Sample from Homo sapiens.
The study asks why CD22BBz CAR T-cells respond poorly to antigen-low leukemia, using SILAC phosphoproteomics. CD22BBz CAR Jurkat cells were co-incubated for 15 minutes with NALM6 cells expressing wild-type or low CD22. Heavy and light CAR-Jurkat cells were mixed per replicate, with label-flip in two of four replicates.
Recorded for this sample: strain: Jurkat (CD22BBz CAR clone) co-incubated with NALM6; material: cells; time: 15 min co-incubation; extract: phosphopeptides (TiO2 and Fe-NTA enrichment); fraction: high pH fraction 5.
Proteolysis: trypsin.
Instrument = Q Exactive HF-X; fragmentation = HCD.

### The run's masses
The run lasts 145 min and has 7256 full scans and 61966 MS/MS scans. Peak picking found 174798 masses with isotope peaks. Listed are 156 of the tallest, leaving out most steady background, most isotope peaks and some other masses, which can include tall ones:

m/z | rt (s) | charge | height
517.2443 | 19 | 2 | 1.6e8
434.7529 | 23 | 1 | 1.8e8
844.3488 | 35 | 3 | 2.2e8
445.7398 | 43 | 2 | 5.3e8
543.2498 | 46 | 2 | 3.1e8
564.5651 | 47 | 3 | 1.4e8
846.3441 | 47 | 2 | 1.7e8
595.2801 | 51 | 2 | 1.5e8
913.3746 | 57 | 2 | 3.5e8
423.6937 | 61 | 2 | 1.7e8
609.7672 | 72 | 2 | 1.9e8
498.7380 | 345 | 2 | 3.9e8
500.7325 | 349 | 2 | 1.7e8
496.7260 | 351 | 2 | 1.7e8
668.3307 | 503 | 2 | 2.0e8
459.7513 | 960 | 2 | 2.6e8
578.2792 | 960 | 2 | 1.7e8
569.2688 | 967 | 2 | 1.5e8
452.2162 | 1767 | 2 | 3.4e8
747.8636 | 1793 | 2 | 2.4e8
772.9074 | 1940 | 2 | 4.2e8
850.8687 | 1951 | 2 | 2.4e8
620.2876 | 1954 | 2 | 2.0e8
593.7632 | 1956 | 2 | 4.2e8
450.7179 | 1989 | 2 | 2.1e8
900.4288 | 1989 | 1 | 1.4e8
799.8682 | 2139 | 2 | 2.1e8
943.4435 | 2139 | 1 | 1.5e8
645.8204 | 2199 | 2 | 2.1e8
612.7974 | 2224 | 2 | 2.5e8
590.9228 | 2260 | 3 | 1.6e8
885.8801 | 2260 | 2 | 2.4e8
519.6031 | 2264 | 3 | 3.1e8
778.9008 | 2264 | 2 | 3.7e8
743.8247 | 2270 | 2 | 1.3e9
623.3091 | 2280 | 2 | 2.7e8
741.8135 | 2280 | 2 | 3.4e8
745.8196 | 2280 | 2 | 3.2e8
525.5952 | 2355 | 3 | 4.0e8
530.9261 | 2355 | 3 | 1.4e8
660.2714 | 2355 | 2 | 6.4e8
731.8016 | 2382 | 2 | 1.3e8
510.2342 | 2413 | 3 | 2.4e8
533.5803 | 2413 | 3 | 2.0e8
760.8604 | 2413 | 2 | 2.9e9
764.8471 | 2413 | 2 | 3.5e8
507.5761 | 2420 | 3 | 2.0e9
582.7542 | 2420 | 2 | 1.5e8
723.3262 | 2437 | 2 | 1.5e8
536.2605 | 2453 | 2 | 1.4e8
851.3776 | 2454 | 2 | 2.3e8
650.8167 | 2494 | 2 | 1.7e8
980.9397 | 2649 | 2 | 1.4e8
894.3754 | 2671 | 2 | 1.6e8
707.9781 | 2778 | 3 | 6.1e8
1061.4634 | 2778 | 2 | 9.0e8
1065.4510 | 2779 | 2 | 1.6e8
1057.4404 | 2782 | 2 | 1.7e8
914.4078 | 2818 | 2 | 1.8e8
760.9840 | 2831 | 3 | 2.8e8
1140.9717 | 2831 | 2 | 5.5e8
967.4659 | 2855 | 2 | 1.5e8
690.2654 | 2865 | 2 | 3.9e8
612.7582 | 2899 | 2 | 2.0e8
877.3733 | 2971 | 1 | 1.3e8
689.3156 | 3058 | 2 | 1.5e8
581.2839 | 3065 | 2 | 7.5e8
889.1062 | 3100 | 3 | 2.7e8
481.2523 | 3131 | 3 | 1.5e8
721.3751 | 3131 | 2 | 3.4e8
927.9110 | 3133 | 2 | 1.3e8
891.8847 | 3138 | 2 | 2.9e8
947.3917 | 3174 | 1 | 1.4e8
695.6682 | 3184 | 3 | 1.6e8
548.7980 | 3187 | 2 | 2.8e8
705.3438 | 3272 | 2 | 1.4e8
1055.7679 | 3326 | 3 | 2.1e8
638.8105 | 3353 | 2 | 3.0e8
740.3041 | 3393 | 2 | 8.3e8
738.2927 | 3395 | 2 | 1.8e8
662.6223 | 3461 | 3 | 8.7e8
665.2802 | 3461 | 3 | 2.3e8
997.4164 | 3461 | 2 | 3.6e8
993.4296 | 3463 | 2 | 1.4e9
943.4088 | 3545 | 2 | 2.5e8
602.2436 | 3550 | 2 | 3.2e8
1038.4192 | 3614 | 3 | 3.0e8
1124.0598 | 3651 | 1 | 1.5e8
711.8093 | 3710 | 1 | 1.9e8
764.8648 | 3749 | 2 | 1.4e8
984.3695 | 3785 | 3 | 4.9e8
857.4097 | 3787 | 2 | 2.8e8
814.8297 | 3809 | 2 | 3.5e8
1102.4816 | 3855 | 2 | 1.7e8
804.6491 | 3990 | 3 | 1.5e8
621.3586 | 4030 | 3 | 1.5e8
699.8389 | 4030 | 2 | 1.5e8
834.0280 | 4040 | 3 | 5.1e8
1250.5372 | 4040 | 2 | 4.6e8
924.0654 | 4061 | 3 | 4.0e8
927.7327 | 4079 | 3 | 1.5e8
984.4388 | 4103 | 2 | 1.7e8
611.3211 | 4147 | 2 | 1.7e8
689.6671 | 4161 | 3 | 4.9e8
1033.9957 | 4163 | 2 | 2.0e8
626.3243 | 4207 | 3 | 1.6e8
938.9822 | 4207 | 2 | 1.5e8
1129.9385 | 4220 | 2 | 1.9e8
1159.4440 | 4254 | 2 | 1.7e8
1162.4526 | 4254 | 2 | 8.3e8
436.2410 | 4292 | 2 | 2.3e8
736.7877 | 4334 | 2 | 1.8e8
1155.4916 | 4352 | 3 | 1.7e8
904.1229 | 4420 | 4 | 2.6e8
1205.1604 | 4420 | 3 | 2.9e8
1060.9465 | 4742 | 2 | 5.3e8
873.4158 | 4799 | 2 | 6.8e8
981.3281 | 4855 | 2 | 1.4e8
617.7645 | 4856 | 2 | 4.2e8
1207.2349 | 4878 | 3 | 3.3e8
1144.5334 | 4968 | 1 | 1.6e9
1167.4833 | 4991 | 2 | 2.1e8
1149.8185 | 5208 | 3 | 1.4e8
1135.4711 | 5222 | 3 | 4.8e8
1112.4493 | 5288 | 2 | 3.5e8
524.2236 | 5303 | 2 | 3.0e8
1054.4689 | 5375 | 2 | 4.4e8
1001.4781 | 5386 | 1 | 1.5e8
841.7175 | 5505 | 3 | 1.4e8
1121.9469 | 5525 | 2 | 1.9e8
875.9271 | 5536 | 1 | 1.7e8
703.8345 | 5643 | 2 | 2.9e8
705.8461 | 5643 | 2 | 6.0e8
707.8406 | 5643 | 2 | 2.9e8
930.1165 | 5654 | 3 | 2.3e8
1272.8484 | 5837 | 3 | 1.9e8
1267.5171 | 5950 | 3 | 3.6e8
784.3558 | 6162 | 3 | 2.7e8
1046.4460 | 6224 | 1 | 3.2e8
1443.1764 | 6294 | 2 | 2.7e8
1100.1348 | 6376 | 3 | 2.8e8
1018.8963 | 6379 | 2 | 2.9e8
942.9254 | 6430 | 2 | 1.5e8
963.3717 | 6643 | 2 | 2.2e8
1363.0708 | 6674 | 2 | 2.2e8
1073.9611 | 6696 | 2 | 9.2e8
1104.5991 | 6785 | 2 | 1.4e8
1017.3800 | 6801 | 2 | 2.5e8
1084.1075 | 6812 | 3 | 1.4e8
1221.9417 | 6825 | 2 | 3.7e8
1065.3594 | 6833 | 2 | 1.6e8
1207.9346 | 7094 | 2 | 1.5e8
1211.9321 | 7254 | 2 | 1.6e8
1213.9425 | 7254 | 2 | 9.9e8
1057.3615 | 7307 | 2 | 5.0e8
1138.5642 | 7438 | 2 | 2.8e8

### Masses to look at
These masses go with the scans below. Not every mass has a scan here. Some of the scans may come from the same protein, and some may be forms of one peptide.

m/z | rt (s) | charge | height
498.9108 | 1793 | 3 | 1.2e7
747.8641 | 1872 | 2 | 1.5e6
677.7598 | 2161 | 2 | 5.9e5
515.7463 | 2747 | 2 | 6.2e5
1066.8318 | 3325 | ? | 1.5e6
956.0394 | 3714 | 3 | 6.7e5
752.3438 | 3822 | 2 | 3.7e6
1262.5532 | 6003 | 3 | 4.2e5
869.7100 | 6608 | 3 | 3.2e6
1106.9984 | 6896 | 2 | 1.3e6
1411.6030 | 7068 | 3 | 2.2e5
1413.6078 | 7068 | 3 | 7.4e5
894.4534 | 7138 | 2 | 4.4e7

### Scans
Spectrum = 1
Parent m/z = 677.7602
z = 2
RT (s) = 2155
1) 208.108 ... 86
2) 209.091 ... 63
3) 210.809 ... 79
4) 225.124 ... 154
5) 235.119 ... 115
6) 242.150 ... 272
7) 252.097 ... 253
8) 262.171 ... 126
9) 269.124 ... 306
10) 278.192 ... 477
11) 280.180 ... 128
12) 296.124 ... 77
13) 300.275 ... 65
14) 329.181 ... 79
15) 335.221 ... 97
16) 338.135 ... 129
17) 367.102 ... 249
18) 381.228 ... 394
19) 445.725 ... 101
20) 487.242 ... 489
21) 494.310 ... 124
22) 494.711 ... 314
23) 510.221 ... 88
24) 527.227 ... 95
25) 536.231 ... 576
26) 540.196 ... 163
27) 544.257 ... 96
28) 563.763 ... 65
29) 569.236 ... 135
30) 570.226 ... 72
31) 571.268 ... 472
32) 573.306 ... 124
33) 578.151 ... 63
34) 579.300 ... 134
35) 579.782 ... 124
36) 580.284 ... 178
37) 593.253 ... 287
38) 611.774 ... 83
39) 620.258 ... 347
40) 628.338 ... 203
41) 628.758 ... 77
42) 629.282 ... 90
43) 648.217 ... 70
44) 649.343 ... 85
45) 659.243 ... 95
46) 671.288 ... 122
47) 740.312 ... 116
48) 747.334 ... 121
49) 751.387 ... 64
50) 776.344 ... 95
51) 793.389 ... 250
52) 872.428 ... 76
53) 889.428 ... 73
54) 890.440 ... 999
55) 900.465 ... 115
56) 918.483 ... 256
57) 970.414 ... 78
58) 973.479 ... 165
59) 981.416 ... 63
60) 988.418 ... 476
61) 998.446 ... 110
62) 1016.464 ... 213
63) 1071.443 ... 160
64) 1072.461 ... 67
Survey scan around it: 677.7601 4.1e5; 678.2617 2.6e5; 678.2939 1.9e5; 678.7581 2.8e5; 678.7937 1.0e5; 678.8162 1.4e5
Candidate: ANT[Phospho]PDS[Phospho]DITEK[Label:2H(4)]
Certainty: very high
From: SWI/SNF-related matrix-associated actin-dependent regulator of chromatin subfamily A containing DEAD/H box 1 (SMARCAD1, Q9H4L7)
Assignments:
y2-H2O 262.171
b3-H3PO4 269.124
y2 280.180
b3 367.102
y3 381.228
y8-H3PO4++ 445.725
y4 494.310
y8++ 494.711
y9-H3PO4++ 536.231
y10-H3PO4++ 593.253
y6 776.344
y7-H3PO4 793.389
y8-H3PO4 890.440
y8-H2O 970.414
y8 988.418
y9-H3PO4 1071.443

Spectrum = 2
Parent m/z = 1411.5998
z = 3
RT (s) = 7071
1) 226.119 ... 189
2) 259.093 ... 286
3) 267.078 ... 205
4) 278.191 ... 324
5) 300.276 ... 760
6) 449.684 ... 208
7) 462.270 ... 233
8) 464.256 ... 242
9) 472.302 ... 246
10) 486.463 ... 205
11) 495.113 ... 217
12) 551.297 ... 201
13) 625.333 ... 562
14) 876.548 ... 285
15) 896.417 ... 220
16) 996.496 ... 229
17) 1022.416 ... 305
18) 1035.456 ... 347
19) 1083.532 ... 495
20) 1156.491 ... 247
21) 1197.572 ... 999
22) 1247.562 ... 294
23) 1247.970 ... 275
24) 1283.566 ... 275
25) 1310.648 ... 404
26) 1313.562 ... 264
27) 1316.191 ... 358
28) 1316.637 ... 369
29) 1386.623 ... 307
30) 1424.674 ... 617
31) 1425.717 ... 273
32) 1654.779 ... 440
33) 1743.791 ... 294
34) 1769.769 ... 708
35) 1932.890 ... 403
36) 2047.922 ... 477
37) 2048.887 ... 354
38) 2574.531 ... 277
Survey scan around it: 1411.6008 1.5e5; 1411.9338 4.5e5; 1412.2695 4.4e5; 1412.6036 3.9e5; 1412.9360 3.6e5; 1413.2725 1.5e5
Candidate: TS[Phospho]PLTS[Phospho]PTNC[Carbamidomethyl]SHGGLSPSMLDYDTENLNSEEIYSSLR
Certainty: very low
Other possibilities: TSPLTS[Phospho]PTNC[Carbamidomethyl]SHGGLS[Phospho]PSMLDYDTENLNSEEIYSSLR (very low); TS[Phospho]PLTSPTNC[Carbamidomethyl]SHGGLS[Phospho]PSMLDYDTENLNSEEIYSSLR (very low); TSPLTSPTNC[Carbamidomethyl]SHGGLS[Phospho]PS[Phospho]MLDYDTENLNSEEIYSSLR (very low)
Positional isomers that this scan does not fully resolve.
From: a variant or close relative of CLIP-associating protein 1 (CLASP1, Q7Z460), if the peptide is right
Assignments (best match):
int(EE) 259.093
y4 462.270
y5 625.333
y8 996.496
y9 1083.532
y10 1197.572
y11 1310.648
y25-H2O++ 1386.623
y12 1424.674
y14 1654.779
y31++ 1743.791
y16 1932.890
y17 2047.922

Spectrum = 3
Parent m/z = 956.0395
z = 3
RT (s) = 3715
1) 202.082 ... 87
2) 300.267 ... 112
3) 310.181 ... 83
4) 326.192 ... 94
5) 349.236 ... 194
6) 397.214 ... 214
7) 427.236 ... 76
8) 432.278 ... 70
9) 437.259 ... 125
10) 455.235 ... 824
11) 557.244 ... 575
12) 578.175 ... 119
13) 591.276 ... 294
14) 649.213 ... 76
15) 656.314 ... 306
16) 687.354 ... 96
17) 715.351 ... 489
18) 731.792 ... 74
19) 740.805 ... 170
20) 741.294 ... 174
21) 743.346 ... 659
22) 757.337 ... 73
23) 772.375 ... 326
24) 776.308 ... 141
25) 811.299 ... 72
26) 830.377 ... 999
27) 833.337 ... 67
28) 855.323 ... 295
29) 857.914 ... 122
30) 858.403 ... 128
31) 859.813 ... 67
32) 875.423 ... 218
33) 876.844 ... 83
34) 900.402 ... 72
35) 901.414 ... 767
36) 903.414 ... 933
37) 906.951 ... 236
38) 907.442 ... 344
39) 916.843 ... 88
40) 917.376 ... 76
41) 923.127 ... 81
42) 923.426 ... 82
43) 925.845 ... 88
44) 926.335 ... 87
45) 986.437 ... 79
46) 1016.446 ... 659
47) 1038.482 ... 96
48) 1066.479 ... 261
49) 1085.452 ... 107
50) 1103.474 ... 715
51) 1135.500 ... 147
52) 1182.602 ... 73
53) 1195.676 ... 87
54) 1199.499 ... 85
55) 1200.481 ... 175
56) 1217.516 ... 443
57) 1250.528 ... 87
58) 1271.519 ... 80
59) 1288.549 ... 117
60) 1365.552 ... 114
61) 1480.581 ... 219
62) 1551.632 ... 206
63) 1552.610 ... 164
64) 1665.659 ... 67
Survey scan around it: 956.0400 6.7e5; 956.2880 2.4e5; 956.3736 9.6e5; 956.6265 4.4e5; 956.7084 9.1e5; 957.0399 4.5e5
Candidate: R[Label:13C(6)]YEPYGMYS[Phospho]DDDANSDASSVC[Carbamidomethyl]SER[Label:13C(6)]
Certainty: very high
From: CLIP-associating protein 1 (CLASP1, Q7Z460)
Assignments:
int(NS) 202.082
y2 310.181
b2 326.192
y3 397.214
a3 427.236
b3 455.235
y4 557.244
y5 656.314
a5 687.354
b5 715.351
y6 743.346
b6 772.375
b13-H3PO4++ 776.308
y7 830.377
b14-H3PO4++ 833.337
a7 875.423
b15-H3PO4++ 876.844
y8 901.414
b7 903.414
b15++ 925.845
y9 1016.446
a8 1038.482
b8 1066.479
y10 1103.474
b9-H3PO4 1135.500
y11-H2O 1199.499
y11-NH3 1200.481
y11 1217.516
b10-H3PO4 1250.528
y12-NH3 1271.519
y12 1288.549
b11-H3PO4 1365.552
b12-H3PO4 1480.581
b14-H3PO4 1665.659

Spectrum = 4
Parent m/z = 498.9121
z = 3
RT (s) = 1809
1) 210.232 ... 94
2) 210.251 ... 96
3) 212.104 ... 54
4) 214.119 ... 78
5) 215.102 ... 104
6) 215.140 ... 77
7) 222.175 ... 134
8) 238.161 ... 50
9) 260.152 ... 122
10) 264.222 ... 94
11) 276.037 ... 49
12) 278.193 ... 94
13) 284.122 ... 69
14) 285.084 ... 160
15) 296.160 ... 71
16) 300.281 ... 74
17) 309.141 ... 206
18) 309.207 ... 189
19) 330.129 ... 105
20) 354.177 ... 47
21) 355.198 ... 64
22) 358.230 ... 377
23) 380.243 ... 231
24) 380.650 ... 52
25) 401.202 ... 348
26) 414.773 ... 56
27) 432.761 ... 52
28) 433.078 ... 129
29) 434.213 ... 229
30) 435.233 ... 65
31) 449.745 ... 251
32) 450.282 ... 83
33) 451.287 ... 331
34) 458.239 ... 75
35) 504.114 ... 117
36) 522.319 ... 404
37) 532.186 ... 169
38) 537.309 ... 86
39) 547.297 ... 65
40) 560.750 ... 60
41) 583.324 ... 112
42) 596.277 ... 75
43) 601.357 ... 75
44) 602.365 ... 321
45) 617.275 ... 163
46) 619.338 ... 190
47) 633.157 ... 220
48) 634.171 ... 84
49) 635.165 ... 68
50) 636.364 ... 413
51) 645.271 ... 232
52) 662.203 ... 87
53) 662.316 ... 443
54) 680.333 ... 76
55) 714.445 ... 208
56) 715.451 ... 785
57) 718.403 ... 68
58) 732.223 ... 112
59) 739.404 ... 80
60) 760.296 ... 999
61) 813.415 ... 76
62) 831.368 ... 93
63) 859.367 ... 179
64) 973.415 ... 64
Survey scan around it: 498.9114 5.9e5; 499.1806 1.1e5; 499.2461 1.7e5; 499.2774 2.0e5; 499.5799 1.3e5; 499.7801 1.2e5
Candidate: SR[Label:13C(6)]S[Phospho]DIDVNAAASAK[Label:2H(4)]
Certainty: low
Other possibilities: S[Phospho]R[Label:13C(6)]SDIDVNAAASAK[Label:2H(4)] (low)
Positional isomers that this scan does not fully resolve.
From: CLIP-associating protein 1 (CLASP1, Q7Z460)
Assignments (best match):
int(VN) 214.119
int(DV) 215.102
y2 222.175
y3 309.207
int(R[Label:13C(6)]S[Phospho]) 330.129
y4 380.243
b6++ 380.650
b4-H3PO4 434.213
y5 451.287
y6 522.319
b4 532.186
b5-H3PO4 547.297
a5 617.275
y7-NH3 619.338
y7 636.364
b5 645.271
b6-H3PO4 662.316
y8-NH3 718.403
b6 760.296
a7 831.368
b7 859.367
b8 973.415

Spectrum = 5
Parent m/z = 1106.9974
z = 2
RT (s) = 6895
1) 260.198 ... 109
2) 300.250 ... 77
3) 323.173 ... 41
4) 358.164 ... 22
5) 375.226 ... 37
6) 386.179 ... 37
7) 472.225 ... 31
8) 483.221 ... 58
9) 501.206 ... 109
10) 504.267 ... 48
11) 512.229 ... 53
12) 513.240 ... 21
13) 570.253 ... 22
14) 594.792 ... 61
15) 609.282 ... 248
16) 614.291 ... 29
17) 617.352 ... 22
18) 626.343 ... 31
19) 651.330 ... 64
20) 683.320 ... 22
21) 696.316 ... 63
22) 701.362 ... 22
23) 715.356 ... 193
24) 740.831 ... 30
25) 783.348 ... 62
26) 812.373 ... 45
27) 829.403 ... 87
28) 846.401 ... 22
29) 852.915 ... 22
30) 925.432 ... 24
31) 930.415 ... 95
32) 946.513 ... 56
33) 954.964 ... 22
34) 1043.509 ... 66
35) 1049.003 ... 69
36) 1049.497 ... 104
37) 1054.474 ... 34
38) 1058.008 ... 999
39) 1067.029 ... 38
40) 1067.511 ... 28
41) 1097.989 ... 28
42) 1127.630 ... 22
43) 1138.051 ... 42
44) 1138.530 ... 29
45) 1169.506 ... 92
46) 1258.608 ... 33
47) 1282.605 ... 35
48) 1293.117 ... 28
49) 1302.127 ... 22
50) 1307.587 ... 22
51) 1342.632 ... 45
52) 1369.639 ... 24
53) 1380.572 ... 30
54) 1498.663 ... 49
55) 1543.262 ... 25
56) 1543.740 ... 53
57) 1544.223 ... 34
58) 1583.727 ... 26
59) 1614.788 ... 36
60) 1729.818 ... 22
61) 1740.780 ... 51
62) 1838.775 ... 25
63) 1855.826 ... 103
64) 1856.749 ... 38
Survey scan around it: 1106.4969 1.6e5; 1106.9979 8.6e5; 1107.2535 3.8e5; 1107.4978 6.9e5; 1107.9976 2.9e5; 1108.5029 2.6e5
Candidate: RNDDIS[Phospho]ELEDLSELEDLK
Certainty: very high
From: SWI/SNF-related matrix-associated actin-dependent regulator of chromatin subfamily A containing DEAD/H box 1 (SMARCAD1, Q9H4L7)
Assignments:
y2 260.198
int(LED) 358.164
y3 375.226
b3 386.179
b4 501.206
y4 504.267
b5 614.291
y5 617.352
b8-H3PO4 925.432
y8 946.513
b9-H3PO4 1054.474
p-H3PO4++ 1058.008
p-H2O++ 1097.989
b10-H3PO4 1169.506
b11-H3PO4 1282.605
b12-H3PO4 1369.639
b11 1380.572
b13-H3PO4 1498.663
b15 1838.775
b16-H3PO4 1855.826

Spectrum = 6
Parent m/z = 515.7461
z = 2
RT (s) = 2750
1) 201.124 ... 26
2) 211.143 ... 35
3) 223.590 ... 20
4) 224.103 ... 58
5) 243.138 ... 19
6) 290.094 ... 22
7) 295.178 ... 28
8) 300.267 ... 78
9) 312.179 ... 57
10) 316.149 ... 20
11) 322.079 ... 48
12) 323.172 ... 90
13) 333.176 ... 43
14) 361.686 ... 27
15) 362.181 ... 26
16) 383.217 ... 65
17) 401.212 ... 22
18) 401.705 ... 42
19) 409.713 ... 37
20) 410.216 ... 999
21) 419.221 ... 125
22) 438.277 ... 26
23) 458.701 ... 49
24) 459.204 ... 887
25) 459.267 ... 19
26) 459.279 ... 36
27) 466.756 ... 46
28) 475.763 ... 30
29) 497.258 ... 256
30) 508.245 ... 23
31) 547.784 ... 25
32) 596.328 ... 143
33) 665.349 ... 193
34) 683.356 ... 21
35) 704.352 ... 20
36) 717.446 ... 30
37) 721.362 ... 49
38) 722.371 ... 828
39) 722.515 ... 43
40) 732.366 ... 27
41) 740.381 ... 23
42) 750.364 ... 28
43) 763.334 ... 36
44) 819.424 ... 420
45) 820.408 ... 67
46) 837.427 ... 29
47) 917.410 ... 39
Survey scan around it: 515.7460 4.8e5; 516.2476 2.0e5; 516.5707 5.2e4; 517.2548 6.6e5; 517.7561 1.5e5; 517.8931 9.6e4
Candidate: IPGS[Phospho]VNAMR[Label:13C(6)]
Certainty: very high
From: CLIP-associating protein 1 (CLASP1, Q7Z460)
Assignments:
b2 211.143
y2 312.179
int(PGS[Phospho]) 322.079
y6-H3PO4++ 333.176
y7-H3PO4++ 361.686
y3 383.217
y8-H3PO4++ 410.216
y8++ 459.204
p-H3PO4++ 466.756
y4 497.258
y5 596.328
y6-H3PO4 665.349
y7-H3PO4 722.371
y6 763.334
y8-H3PO4 819.424
y8 917.410

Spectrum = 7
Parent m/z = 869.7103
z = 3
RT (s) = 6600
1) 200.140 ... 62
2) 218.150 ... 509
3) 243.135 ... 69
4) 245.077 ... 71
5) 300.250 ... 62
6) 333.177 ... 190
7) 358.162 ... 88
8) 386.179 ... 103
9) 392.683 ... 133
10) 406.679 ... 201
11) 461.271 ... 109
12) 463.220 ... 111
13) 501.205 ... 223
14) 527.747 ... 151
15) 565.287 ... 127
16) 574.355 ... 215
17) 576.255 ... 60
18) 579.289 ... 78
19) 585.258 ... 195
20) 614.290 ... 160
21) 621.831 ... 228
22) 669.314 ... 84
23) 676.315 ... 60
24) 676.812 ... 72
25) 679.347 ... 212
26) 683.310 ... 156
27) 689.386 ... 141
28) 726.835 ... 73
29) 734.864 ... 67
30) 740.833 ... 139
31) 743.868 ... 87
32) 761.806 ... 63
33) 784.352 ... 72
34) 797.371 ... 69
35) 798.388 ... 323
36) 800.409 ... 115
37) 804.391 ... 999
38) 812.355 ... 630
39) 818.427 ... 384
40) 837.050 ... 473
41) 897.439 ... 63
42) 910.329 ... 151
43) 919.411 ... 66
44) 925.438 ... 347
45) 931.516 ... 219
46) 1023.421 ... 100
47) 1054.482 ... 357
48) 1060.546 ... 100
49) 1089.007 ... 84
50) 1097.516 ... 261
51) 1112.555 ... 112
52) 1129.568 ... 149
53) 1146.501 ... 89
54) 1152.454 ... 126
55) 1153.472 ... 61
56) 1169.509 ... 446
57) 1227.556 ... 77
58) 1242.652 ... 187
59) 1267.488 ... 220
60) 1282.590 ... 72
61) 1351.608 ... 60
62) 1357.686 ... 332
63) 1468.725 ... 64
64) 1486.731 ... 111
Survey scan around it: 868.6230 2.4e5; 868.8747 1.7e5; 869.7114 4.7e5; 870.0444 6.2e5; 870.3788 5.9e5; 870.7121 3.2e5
Against scan 5, the neutral mass is about 394.13 Da heavier. Shared peaks include scan 5's b3, b4 and b5.
Candidate: RNDDIS[Phospho]ELEDLS[Phospho]ELEDLKDAK
Certainty: very high
From: SWI/SNF-related matrix-associated actin-dependent regulator of chromatin subfamily A containing DEAD/H box 1 (SMARCAD1, Q9H4L7)
Assignments:
y2-H2O 200.140
y2 218.150
int(EL) 243.135
int(ED) 245.077
y3 333.177
int(LED) 358.162
b3 386.179
b7-H3PO4++ 406.679
y4 461.271
b8-H3PO4++ 463.220
b4 501.205
b9-H3PO4++ 527.747
y10-H3PO4++ 565.287
y5 574.355
b10-H3PO4++ 585.258
b5 614.290
y11-H3PO4++ 621.831
y12-H3PO4++ 679.347
b6-H3PO4 683.310
y6 689.386
y13-H3PO4++ 743.868
y13-NH3++ 784.352
y7-H2O 800.409
b7-H3PO4 812.355
y7 818.427
p-H3PO4+++ 837.050
b7 910.329
b8-H3PO4 925.438
y8 931.516
b8 1023.421
b9-H3PO4 1054.482
y9 1060.546
y10-H3PO4 1129.568
b19-H3PO4++ 1146.501
b9 1152.454
b10-H3PO4 1169.509
y10 1227.556
y11-H3PO4 1242.652
b10 1267.488
b11-H3PO4 1282.590
y12-H3PO4 1357.686
y13-H3PO4 1486.731

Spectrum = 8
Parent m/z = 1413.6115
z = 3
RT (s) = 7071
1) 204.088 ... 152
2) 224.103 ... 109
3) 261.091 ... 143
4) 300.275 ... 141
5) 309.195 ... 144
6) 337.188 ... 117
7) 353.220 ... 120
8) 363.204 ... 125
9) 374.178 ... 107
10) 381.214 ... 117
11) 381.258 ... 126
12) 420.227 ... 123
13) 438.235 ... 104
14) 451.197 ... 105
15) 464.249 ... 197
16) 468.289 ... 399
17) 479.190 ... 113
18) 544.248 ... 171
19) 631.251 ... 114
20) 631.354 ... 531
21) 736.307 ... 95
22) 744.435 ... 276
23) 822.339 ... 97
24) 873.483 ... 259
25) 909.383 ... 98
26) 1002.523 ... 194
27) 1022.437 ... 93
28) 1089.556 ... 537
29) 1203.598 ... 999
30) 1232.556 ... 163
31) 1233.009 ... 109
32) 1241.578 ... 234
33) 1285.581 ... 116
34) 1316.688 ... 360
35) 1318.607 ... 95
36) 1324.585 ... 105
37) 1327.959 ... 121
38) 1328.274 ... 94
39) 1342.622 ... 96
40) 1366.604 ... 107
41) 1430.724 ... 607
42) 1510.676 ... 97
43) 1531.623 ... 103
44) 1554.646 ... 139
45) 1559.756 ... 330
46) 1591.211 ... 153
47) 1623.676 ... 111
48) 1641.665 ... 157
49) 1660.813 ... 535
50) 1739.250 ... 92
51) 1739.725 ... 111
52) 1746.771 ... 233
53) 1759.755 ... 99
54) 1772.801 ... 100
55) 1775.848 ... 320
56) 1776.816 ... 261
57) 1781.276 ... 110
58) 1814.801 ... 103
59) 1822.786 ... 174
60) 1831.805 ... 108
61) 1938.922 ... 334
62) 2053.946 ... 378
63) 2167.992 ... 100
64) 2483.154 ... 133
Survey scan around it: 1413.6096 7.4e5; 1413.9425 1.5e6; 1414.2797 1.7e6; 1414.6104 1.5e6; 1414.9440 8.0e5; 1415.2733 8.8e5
Candidate: TS[Phospho]PLTS[Phospho]PTNC[Carbamidomethyl]SHGGLSPSMLDYDTENLNSEEIYSSLR[Label:13C(6)]
Certainty: low
Other possibilities: TS[Phospho]PLTSPTNC[Carbamidomethyl]SHGGLS[Phospho]PSMLDYDTENLNSEEIYSSLR[Label:13C(6)] (very low)
Positional isomers that this scan does not fully resolve.
From: a variant or close relative of CLIP-associating protein 1 (CLASP1, Q7Z460), if the peptide is right
Assignments (best match):
b4-H3PO4 381.214
y3 381.258
a4 451.197
y4 468.289
b4 479.190
int(PSMLD) 544.248
y5 631.354
y6 744.435
y7 873.483
y8 1002.523
y9 1089.556
y10 1203.598
y21-H2O++ 1232.556
y21++ 1241.578
y11 1316.688
y12 1430.724
y27++ 1510.676
y13 1559.756
y14 1660.813
y31++ 1746.771
y15 1775.848
y32-H3PO4++ 1781.276
y33-H3PO4++ 1831.805
y16 1938.922
y17 2053.946

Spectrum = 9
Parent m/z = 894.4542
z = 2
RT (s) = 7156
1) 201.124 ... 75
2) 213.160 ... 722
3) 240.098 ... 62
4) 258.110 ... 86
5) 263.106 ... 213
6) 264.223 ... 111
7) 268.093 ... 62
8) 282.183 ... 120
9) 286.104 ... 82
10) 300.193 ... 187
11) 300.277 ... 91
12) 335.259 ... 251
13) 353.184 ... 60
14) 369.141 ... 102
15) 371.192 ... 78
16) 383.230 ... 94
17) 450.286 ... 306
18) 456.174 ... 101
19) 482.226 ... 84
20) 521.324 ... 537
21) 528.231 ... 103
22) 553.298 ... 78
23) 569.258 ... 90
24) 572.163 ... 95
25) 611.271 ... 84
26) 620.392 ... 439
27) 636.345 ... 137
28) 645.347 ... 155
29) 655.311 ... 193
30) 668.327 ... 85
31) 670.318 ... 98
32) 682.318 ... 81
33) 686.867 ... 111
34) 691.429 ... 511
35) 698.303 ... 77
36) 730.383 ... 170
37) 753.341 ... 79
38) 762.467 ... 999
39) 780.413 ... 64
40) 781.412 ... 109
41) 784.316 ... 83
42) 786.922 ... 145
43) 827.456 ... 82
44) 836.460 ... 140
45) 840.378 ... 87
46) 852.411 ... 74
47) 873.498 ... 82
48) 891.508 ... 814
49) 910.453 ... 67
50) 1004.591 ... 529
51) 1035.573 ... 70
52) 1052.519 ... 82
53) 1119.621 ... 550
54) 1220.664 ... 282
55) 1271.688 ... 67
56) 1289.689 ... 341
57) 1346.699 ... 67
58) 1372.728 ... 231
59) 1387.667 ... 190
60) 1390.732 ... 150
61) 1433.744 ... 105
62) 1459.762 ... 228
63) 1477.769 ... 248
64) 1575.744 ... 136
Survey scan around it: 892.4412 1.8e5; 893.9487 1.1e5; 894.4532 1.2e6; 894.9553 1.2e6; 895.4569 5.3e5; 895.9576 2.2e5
Candidate: VLSTS[Phospho]TDLEAAVADALK[Label:2H(4)]
Certainty: very high
From: CLIP-associating protein 1 (CLASP1, Q7Z460)
Assignments:
int(LS) 201.124
b2 213.160
int(ADA) 258.110
y2 264.223
b3-H2O 282.183
b3 300.193
y3 335.259
int(EAAV) 371.192
b4-H2O 383.230
y4 450.286
y5 521.324
y6 620.392
y13-H3PO4++ 645.347
y7 691.429
y8 762.467
b7 784.316
y9-H2O 873.498
y9 891.508
y10 1004.591
y11 1119.621
y12 1220.664
y13-H3PO4 1289.689
y13 1387.667
y14-H3PO4 1390.732
y15-H3PO4 1477.769
y15 1575.744

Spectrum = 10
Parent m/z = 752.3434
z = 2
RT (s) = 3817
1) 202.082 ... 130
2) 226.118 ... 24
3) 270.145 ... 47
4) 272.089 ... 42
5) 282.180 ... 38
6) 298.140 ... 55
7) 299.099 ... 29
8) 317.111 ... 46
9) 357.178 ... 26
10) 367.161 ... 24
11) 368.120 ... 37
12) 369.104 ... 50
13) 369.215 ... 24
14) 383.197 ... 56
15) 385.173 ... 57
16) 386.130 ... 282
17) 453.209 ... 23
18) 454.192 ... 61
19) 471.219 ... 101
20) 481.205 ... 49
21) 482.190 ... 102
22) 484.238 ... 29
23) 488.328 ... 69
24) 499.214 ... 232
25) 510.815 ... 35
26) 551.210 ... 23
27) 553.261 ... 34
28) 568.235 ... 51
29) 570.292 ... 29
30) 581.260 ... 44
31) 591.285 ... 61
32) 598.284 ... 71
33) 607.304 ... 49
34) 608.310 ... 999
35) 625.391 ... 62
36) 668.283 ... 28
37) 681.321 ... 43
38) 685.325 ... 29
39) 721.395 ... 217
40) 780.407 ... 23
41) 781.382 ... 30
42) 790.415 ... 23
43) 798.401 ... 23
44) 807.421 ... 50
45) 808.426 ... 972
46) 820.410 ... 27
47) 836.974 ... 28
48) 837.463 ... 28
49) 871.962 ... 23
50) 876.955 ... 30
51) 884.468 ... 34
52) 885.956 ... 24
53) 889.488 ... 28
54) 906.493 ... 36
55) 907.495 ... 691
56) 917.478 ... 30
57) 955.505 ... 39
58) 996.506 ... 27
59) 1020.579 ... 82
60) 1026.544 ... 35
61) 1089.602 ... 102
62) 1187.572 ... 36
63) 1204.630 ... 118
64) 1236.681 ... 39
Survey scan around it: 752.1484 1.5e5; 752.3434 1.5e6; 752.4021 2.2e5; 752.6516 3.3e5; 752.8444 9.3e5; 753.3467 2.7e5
Candidate: NSDS[Phospho]IVSLPQSDR[Label:13C(6)]
Certainty: very high
From: CLIP-associating protein 1 (CLASP1, Q7Z460)
Assignments:
b2 202.082
int(PQ) 226.118
b3-H2O 299.099
b3 317.111
y3 383.197
b4-H3PO4 386.130
b5-H3PO4 499.214
y5-NH3 591.285
b6-H3PO4 598.284
y5 608.310
y6 721.395
y7-H2O 790.415
b8-H3PO4 798.401
y7 808.426
y8-H2O 889.488
y8 907.495
y9 1020.579
y10-H3PO4 1089.602
y10 1187.572
y11-H3PO4 1204.630

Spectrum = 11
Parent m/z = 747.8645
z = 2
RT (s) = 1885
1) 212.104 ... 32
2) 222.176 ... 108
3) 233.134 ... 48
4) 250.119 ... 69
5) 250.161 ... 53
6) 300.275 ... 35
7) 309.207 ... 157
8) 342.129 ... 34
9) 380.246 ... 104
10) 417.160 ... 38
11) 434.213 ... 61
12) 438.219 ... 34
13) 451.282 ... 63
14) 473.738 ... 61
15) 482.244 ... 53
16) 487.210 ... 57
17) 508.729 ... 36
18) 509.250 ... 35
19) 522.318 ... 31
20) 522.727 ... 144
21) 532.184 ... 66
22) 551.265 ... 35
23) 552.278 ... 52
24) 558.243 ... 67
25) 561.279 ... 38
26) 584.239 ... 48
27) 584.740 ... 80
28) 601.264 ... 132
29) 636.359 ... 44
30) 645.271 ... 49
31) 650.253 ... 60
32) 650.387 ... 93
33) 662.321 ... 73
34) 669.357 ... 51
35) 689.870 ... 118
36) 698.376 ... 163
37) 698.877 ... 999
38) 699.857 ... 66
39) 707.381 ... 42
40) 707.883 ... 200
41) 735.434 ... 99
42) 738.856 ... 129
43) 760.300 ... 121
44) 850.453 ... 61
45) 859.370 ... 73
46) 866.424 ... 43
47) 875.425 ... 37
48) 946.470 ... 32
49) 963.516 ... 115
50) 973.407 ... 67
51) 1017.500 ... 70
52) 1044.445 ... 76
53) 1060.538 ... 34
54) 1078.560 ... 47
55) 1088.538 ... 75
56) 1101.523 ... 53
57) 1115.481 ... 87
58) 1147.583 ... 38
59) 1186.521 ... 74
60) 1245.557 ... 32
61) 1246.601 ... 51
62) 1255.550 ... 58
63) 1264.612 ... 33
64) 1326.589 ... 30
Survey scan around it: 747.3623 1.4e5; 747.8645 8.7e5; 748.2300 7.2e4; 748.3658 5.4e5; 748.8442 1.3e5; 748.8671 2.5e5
Candidate: SR[Label:13C(6)]S[Phospho]DIDVNAAASAK[Label:2H(4)]
Certainty: very high
From: CLIP-associating protein 1 (CLASP1, Q7Z460)
Assignments:
y2 222.176
b2-NH3 233.134
b2 250.161
y3 309.207
y4 380.246
b3 417.160
b4-H3PO4 434.213
b8-H3PO4++ 438.219
y5 451.282
b9-H3PO4++ 473.738
b8++ 487.210
b10-H3PO4++ 509.250
y6 522.318
b9++ 522.727
b4 532.184
b10++ 558.243
y7 636.359
b5 645.271
b6-H3PO4 662.321
p-H3PO4++ 698.877
y8 735.434
p-H2O++ 738.856
b6 760.300
y9 850.453
b7 859.370
b8-H3PO4 875.425
b9-H3PO4 946.470
b8 973.407
b10-H3PO4 1017.500
b9 1044.445
y11 1078.560
b11-H3PO4 1088.538
b10 1115.481
y12-H3PO4 1147.583
b11 1186.521
y12 1245.557
b13-H3PO4 1246.601
b12-H2O 1255.550
b13-H2O 1326.589

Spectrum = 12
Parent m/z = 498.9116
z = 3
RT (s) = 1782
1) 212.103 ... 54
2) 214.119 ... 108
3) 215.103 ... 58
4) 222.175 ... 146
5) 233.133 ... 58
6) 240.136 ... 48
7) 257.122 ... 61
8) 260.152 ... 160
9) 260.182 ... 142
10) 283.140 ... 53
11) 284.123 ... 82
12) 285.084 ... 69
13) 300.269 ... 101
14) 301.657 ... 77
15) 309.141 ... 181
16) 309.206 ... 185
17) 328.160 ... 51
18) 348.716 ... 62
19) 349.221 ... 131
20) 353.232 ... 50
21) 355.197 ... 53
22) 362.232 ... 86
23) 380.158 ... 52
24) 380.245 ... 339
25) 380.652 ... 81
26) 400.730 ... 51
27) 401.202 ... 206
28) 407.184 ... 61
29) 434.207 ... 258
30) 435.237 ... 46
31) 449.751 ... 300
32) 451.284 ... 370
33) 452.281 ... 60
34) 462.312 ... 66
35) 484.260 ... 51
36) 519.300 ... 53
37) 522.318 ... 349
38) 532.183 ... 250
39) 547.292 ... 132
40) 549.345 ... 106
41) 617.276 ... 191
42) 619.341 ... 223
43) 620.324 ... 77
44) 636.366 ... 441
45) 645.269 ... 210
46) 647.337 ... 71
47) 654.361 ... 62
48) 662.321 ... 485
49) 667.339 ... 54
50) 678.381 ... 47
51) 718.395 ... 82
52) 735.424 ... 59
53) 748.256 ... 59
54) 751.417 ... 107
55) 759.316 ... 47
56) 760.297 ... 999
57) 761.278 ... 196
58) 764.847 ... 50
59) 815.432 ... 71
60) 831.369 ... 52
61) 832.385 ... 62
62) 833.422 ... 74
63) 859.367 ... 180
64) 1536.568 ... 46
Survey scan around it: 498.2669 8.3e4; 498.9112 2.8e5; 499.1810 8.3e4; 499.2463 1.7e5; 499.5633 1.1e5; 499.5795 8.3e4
Same neutral mass as scan 11, in a different charge state, but 2 min earlier. The peaks in common include scan 11's b7, y2, y3, y4, y5, y6, y7 and y8.
Candidate: SR[Label:13C(6)]S[Phospho]DIDVNAAASAK[Label:2H(4)]
Certainty: moderate
Other possibilities: S[Phospho]R[Label:13C(6)]SDIDVNAAASAK[Label:2H(4)] (very low)
Positional isomers that this scan does not fully resolve.
From: CLIP-associating protein 1 (CLASP1, Q7Z460)
Assignments (best match):
int(VN) 214.119
int(DV) 215.103
y2 222.175
b2-NH3 233.133
int(NAA) 257.122
y3 309.206
int(NAAA) 328.160
y4-H2O 362.232
y4 380.245
b6++ 380.652
b4-H3PO4 434.207
y5 451.284
y6 522.318
b4 532.183
b5-H3PO4 547.292
a5 617.276
y7-NH3 619.341
y7 636.366
b5 645.269
b6-H3PO4 662.321
y8-NH3 718.395
y8 735.424
b6 760.297
a7 831.369
y9-NH3 833.422
b7 859.367

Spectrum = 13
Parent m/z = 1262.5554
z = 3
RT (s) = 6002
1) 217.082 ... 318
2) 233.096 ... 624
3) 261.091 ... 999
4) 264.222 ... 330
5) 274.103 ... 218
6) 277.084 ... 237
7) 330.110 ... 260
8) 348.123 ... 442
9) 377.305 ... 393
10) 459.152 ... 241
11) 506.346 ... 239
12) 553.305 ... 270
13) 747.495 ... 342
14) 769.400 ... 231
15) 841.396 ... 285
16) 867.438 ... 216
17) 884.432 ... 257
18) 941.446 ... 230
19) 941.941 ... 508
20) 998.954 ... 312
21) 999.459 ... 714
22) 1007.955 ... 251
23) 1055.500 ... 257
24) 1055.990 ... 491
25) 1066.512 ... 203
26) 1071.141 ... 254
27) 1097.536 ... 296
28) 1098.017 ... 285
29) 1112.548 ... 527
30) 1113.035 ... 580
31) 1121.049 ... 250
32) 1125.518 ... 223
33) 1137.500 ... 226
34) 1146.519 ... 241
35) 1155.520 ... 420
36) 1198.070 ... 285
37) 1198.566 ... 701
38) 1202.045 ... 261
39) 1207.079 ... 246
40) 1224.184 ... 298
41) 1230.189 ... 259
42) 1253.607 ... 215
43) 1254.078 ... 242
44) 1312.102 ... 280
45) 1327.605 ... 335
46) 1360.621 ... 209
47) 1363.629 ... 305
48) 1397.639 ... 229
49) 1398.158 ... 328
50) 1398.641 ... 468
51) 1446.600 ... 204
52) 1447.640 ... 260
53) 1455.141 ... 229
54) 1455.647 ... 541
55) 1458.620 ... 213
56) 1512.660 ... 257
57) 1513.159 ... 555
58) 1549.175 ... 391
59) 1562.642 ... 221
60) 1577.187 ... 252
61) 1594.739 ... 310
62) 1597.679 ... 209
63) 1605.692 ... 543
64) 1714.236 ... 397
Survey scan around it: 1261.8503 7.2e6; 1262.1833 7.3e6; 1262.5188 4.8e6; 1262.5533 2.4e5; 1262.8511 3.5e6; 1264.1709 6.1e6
Candidate: IEEAPEATPQPSQPGPSS[Phospho]PISLS[Phospho]AEEENAEGEVSR[Label:13C(6)]
Certainty: very low
Other possibilities: IEEAPEATPQPSQPGPS[Phospho]SPISLS[Phospho]AEEENAEGEVSR[Label:13C(6)] (very low); IEEAPEATPQPSQPGPSS[Phospho]PIS[Phospho]LSAEEENAEGEVSR[Label:13C(6)] (very low)
Positional isomers that this scan does not fully resolve.
From: SWI/SNF-related matrix-associated actin-dependent regulator of chromatin subfamily A containing DEAD/H box 1 (SMARCAD1, Q9H4L7), if the peptide is right
Assignments (best match):
y5 553.305
b8 841.396
y8 867.438
b10 1066.512
y10 1125.518
b11-NH3 1146.519
y22-H3PO4++ 1155.520
b13-H2O 1360.621
y15-H3PO4 1594.739
y14 1605.692

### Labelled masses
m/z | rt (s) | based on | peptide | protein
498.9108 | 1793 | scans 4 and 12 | SR[Label:13C(6)]S[Phospho]DIDVNAAASAK[Label:2H(4)] (site uncertain) | CLASP1
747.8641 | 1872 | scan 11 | SR[Label:13C(6)]S[Phospho]DIDVNAAASAK[Label:2H(4)] | CLASP1
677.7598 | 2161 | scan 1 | ANT[Phospho]PDS[Phospho]DITEK[Label:2H(4)] | SMARCAD1
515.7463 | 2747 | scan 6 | IPGS[Phospho]VNAMR[Label:13C(6)] | CLASP1
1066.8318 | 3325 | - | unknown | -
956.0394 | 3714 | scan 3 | R[Label:13C(6)]YEPYGMYS[Phospho]DDDANSDASSVC[Carbamidomethyl]SER[Label:13C(6)] | CLASP1
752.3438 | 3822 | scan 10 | NSDS[Phospho]IVSLPQSDR[Label:13C(6)] | CLASP1
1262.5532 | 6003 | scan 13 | IEEAPEATPQPSQPGPSS[Phospho]PISLS[Phospho]AEEENAEGEVSR[Label:13C(6)] (only a guess) | SMARCAD1, if the peptide is right
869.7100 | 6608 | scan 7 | RNDDIS[Phospho]ELEDLS[Phospho]ELEDLKDAK | SMARCAD1
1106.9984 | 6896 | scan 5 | RNDDIS[Phospho]ELEDLSELEDLK | SMARCAD1
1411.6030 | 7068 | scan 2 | TS[Phospho]PLTS[Phospho]PTNC[Carbamidomethyl]SHGGLSPSMLDYDTENLNSEEIYSSLR (only a guess) | a variant or close relative of CLASP1, if the peptide is right
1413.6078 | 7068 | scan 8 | TS[Phospho]PLTS[Phospho]PTNC[Carbamidomethyl]SHGGLSPSMLDYDTENLNSEEIYSSLR[Label:13C(6)] (only a guess) | a variant or close relative of CLASP1, if the peptide is right
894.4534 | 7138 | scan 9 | VLSTS[Phospho]TDLEAAVADALK[Label:2H(4)] | CLASP1

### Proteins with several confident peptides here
- Scans 1, 5 and 7: 3 peptides of SWI/SNF-related matrix-associated actin-dependent regulator of chromatin subfamily A containing DEAD/H box 1 (SMARCAD1, Q9H4L7). These scans cover residues 52-62 and 141-161 of its 1026 residues. Scan 13 may belong here too.
- Scans 3, 4, 6, 9, 10, 11 and 12: 5 peptides of CLIP-associating protein 1 (CLASP1, Q7Z460). These scans cover residues 542-554, 598-611, 784-809 and 815-838 of its 1538 residues. Scans 2 and 8 may belong here too.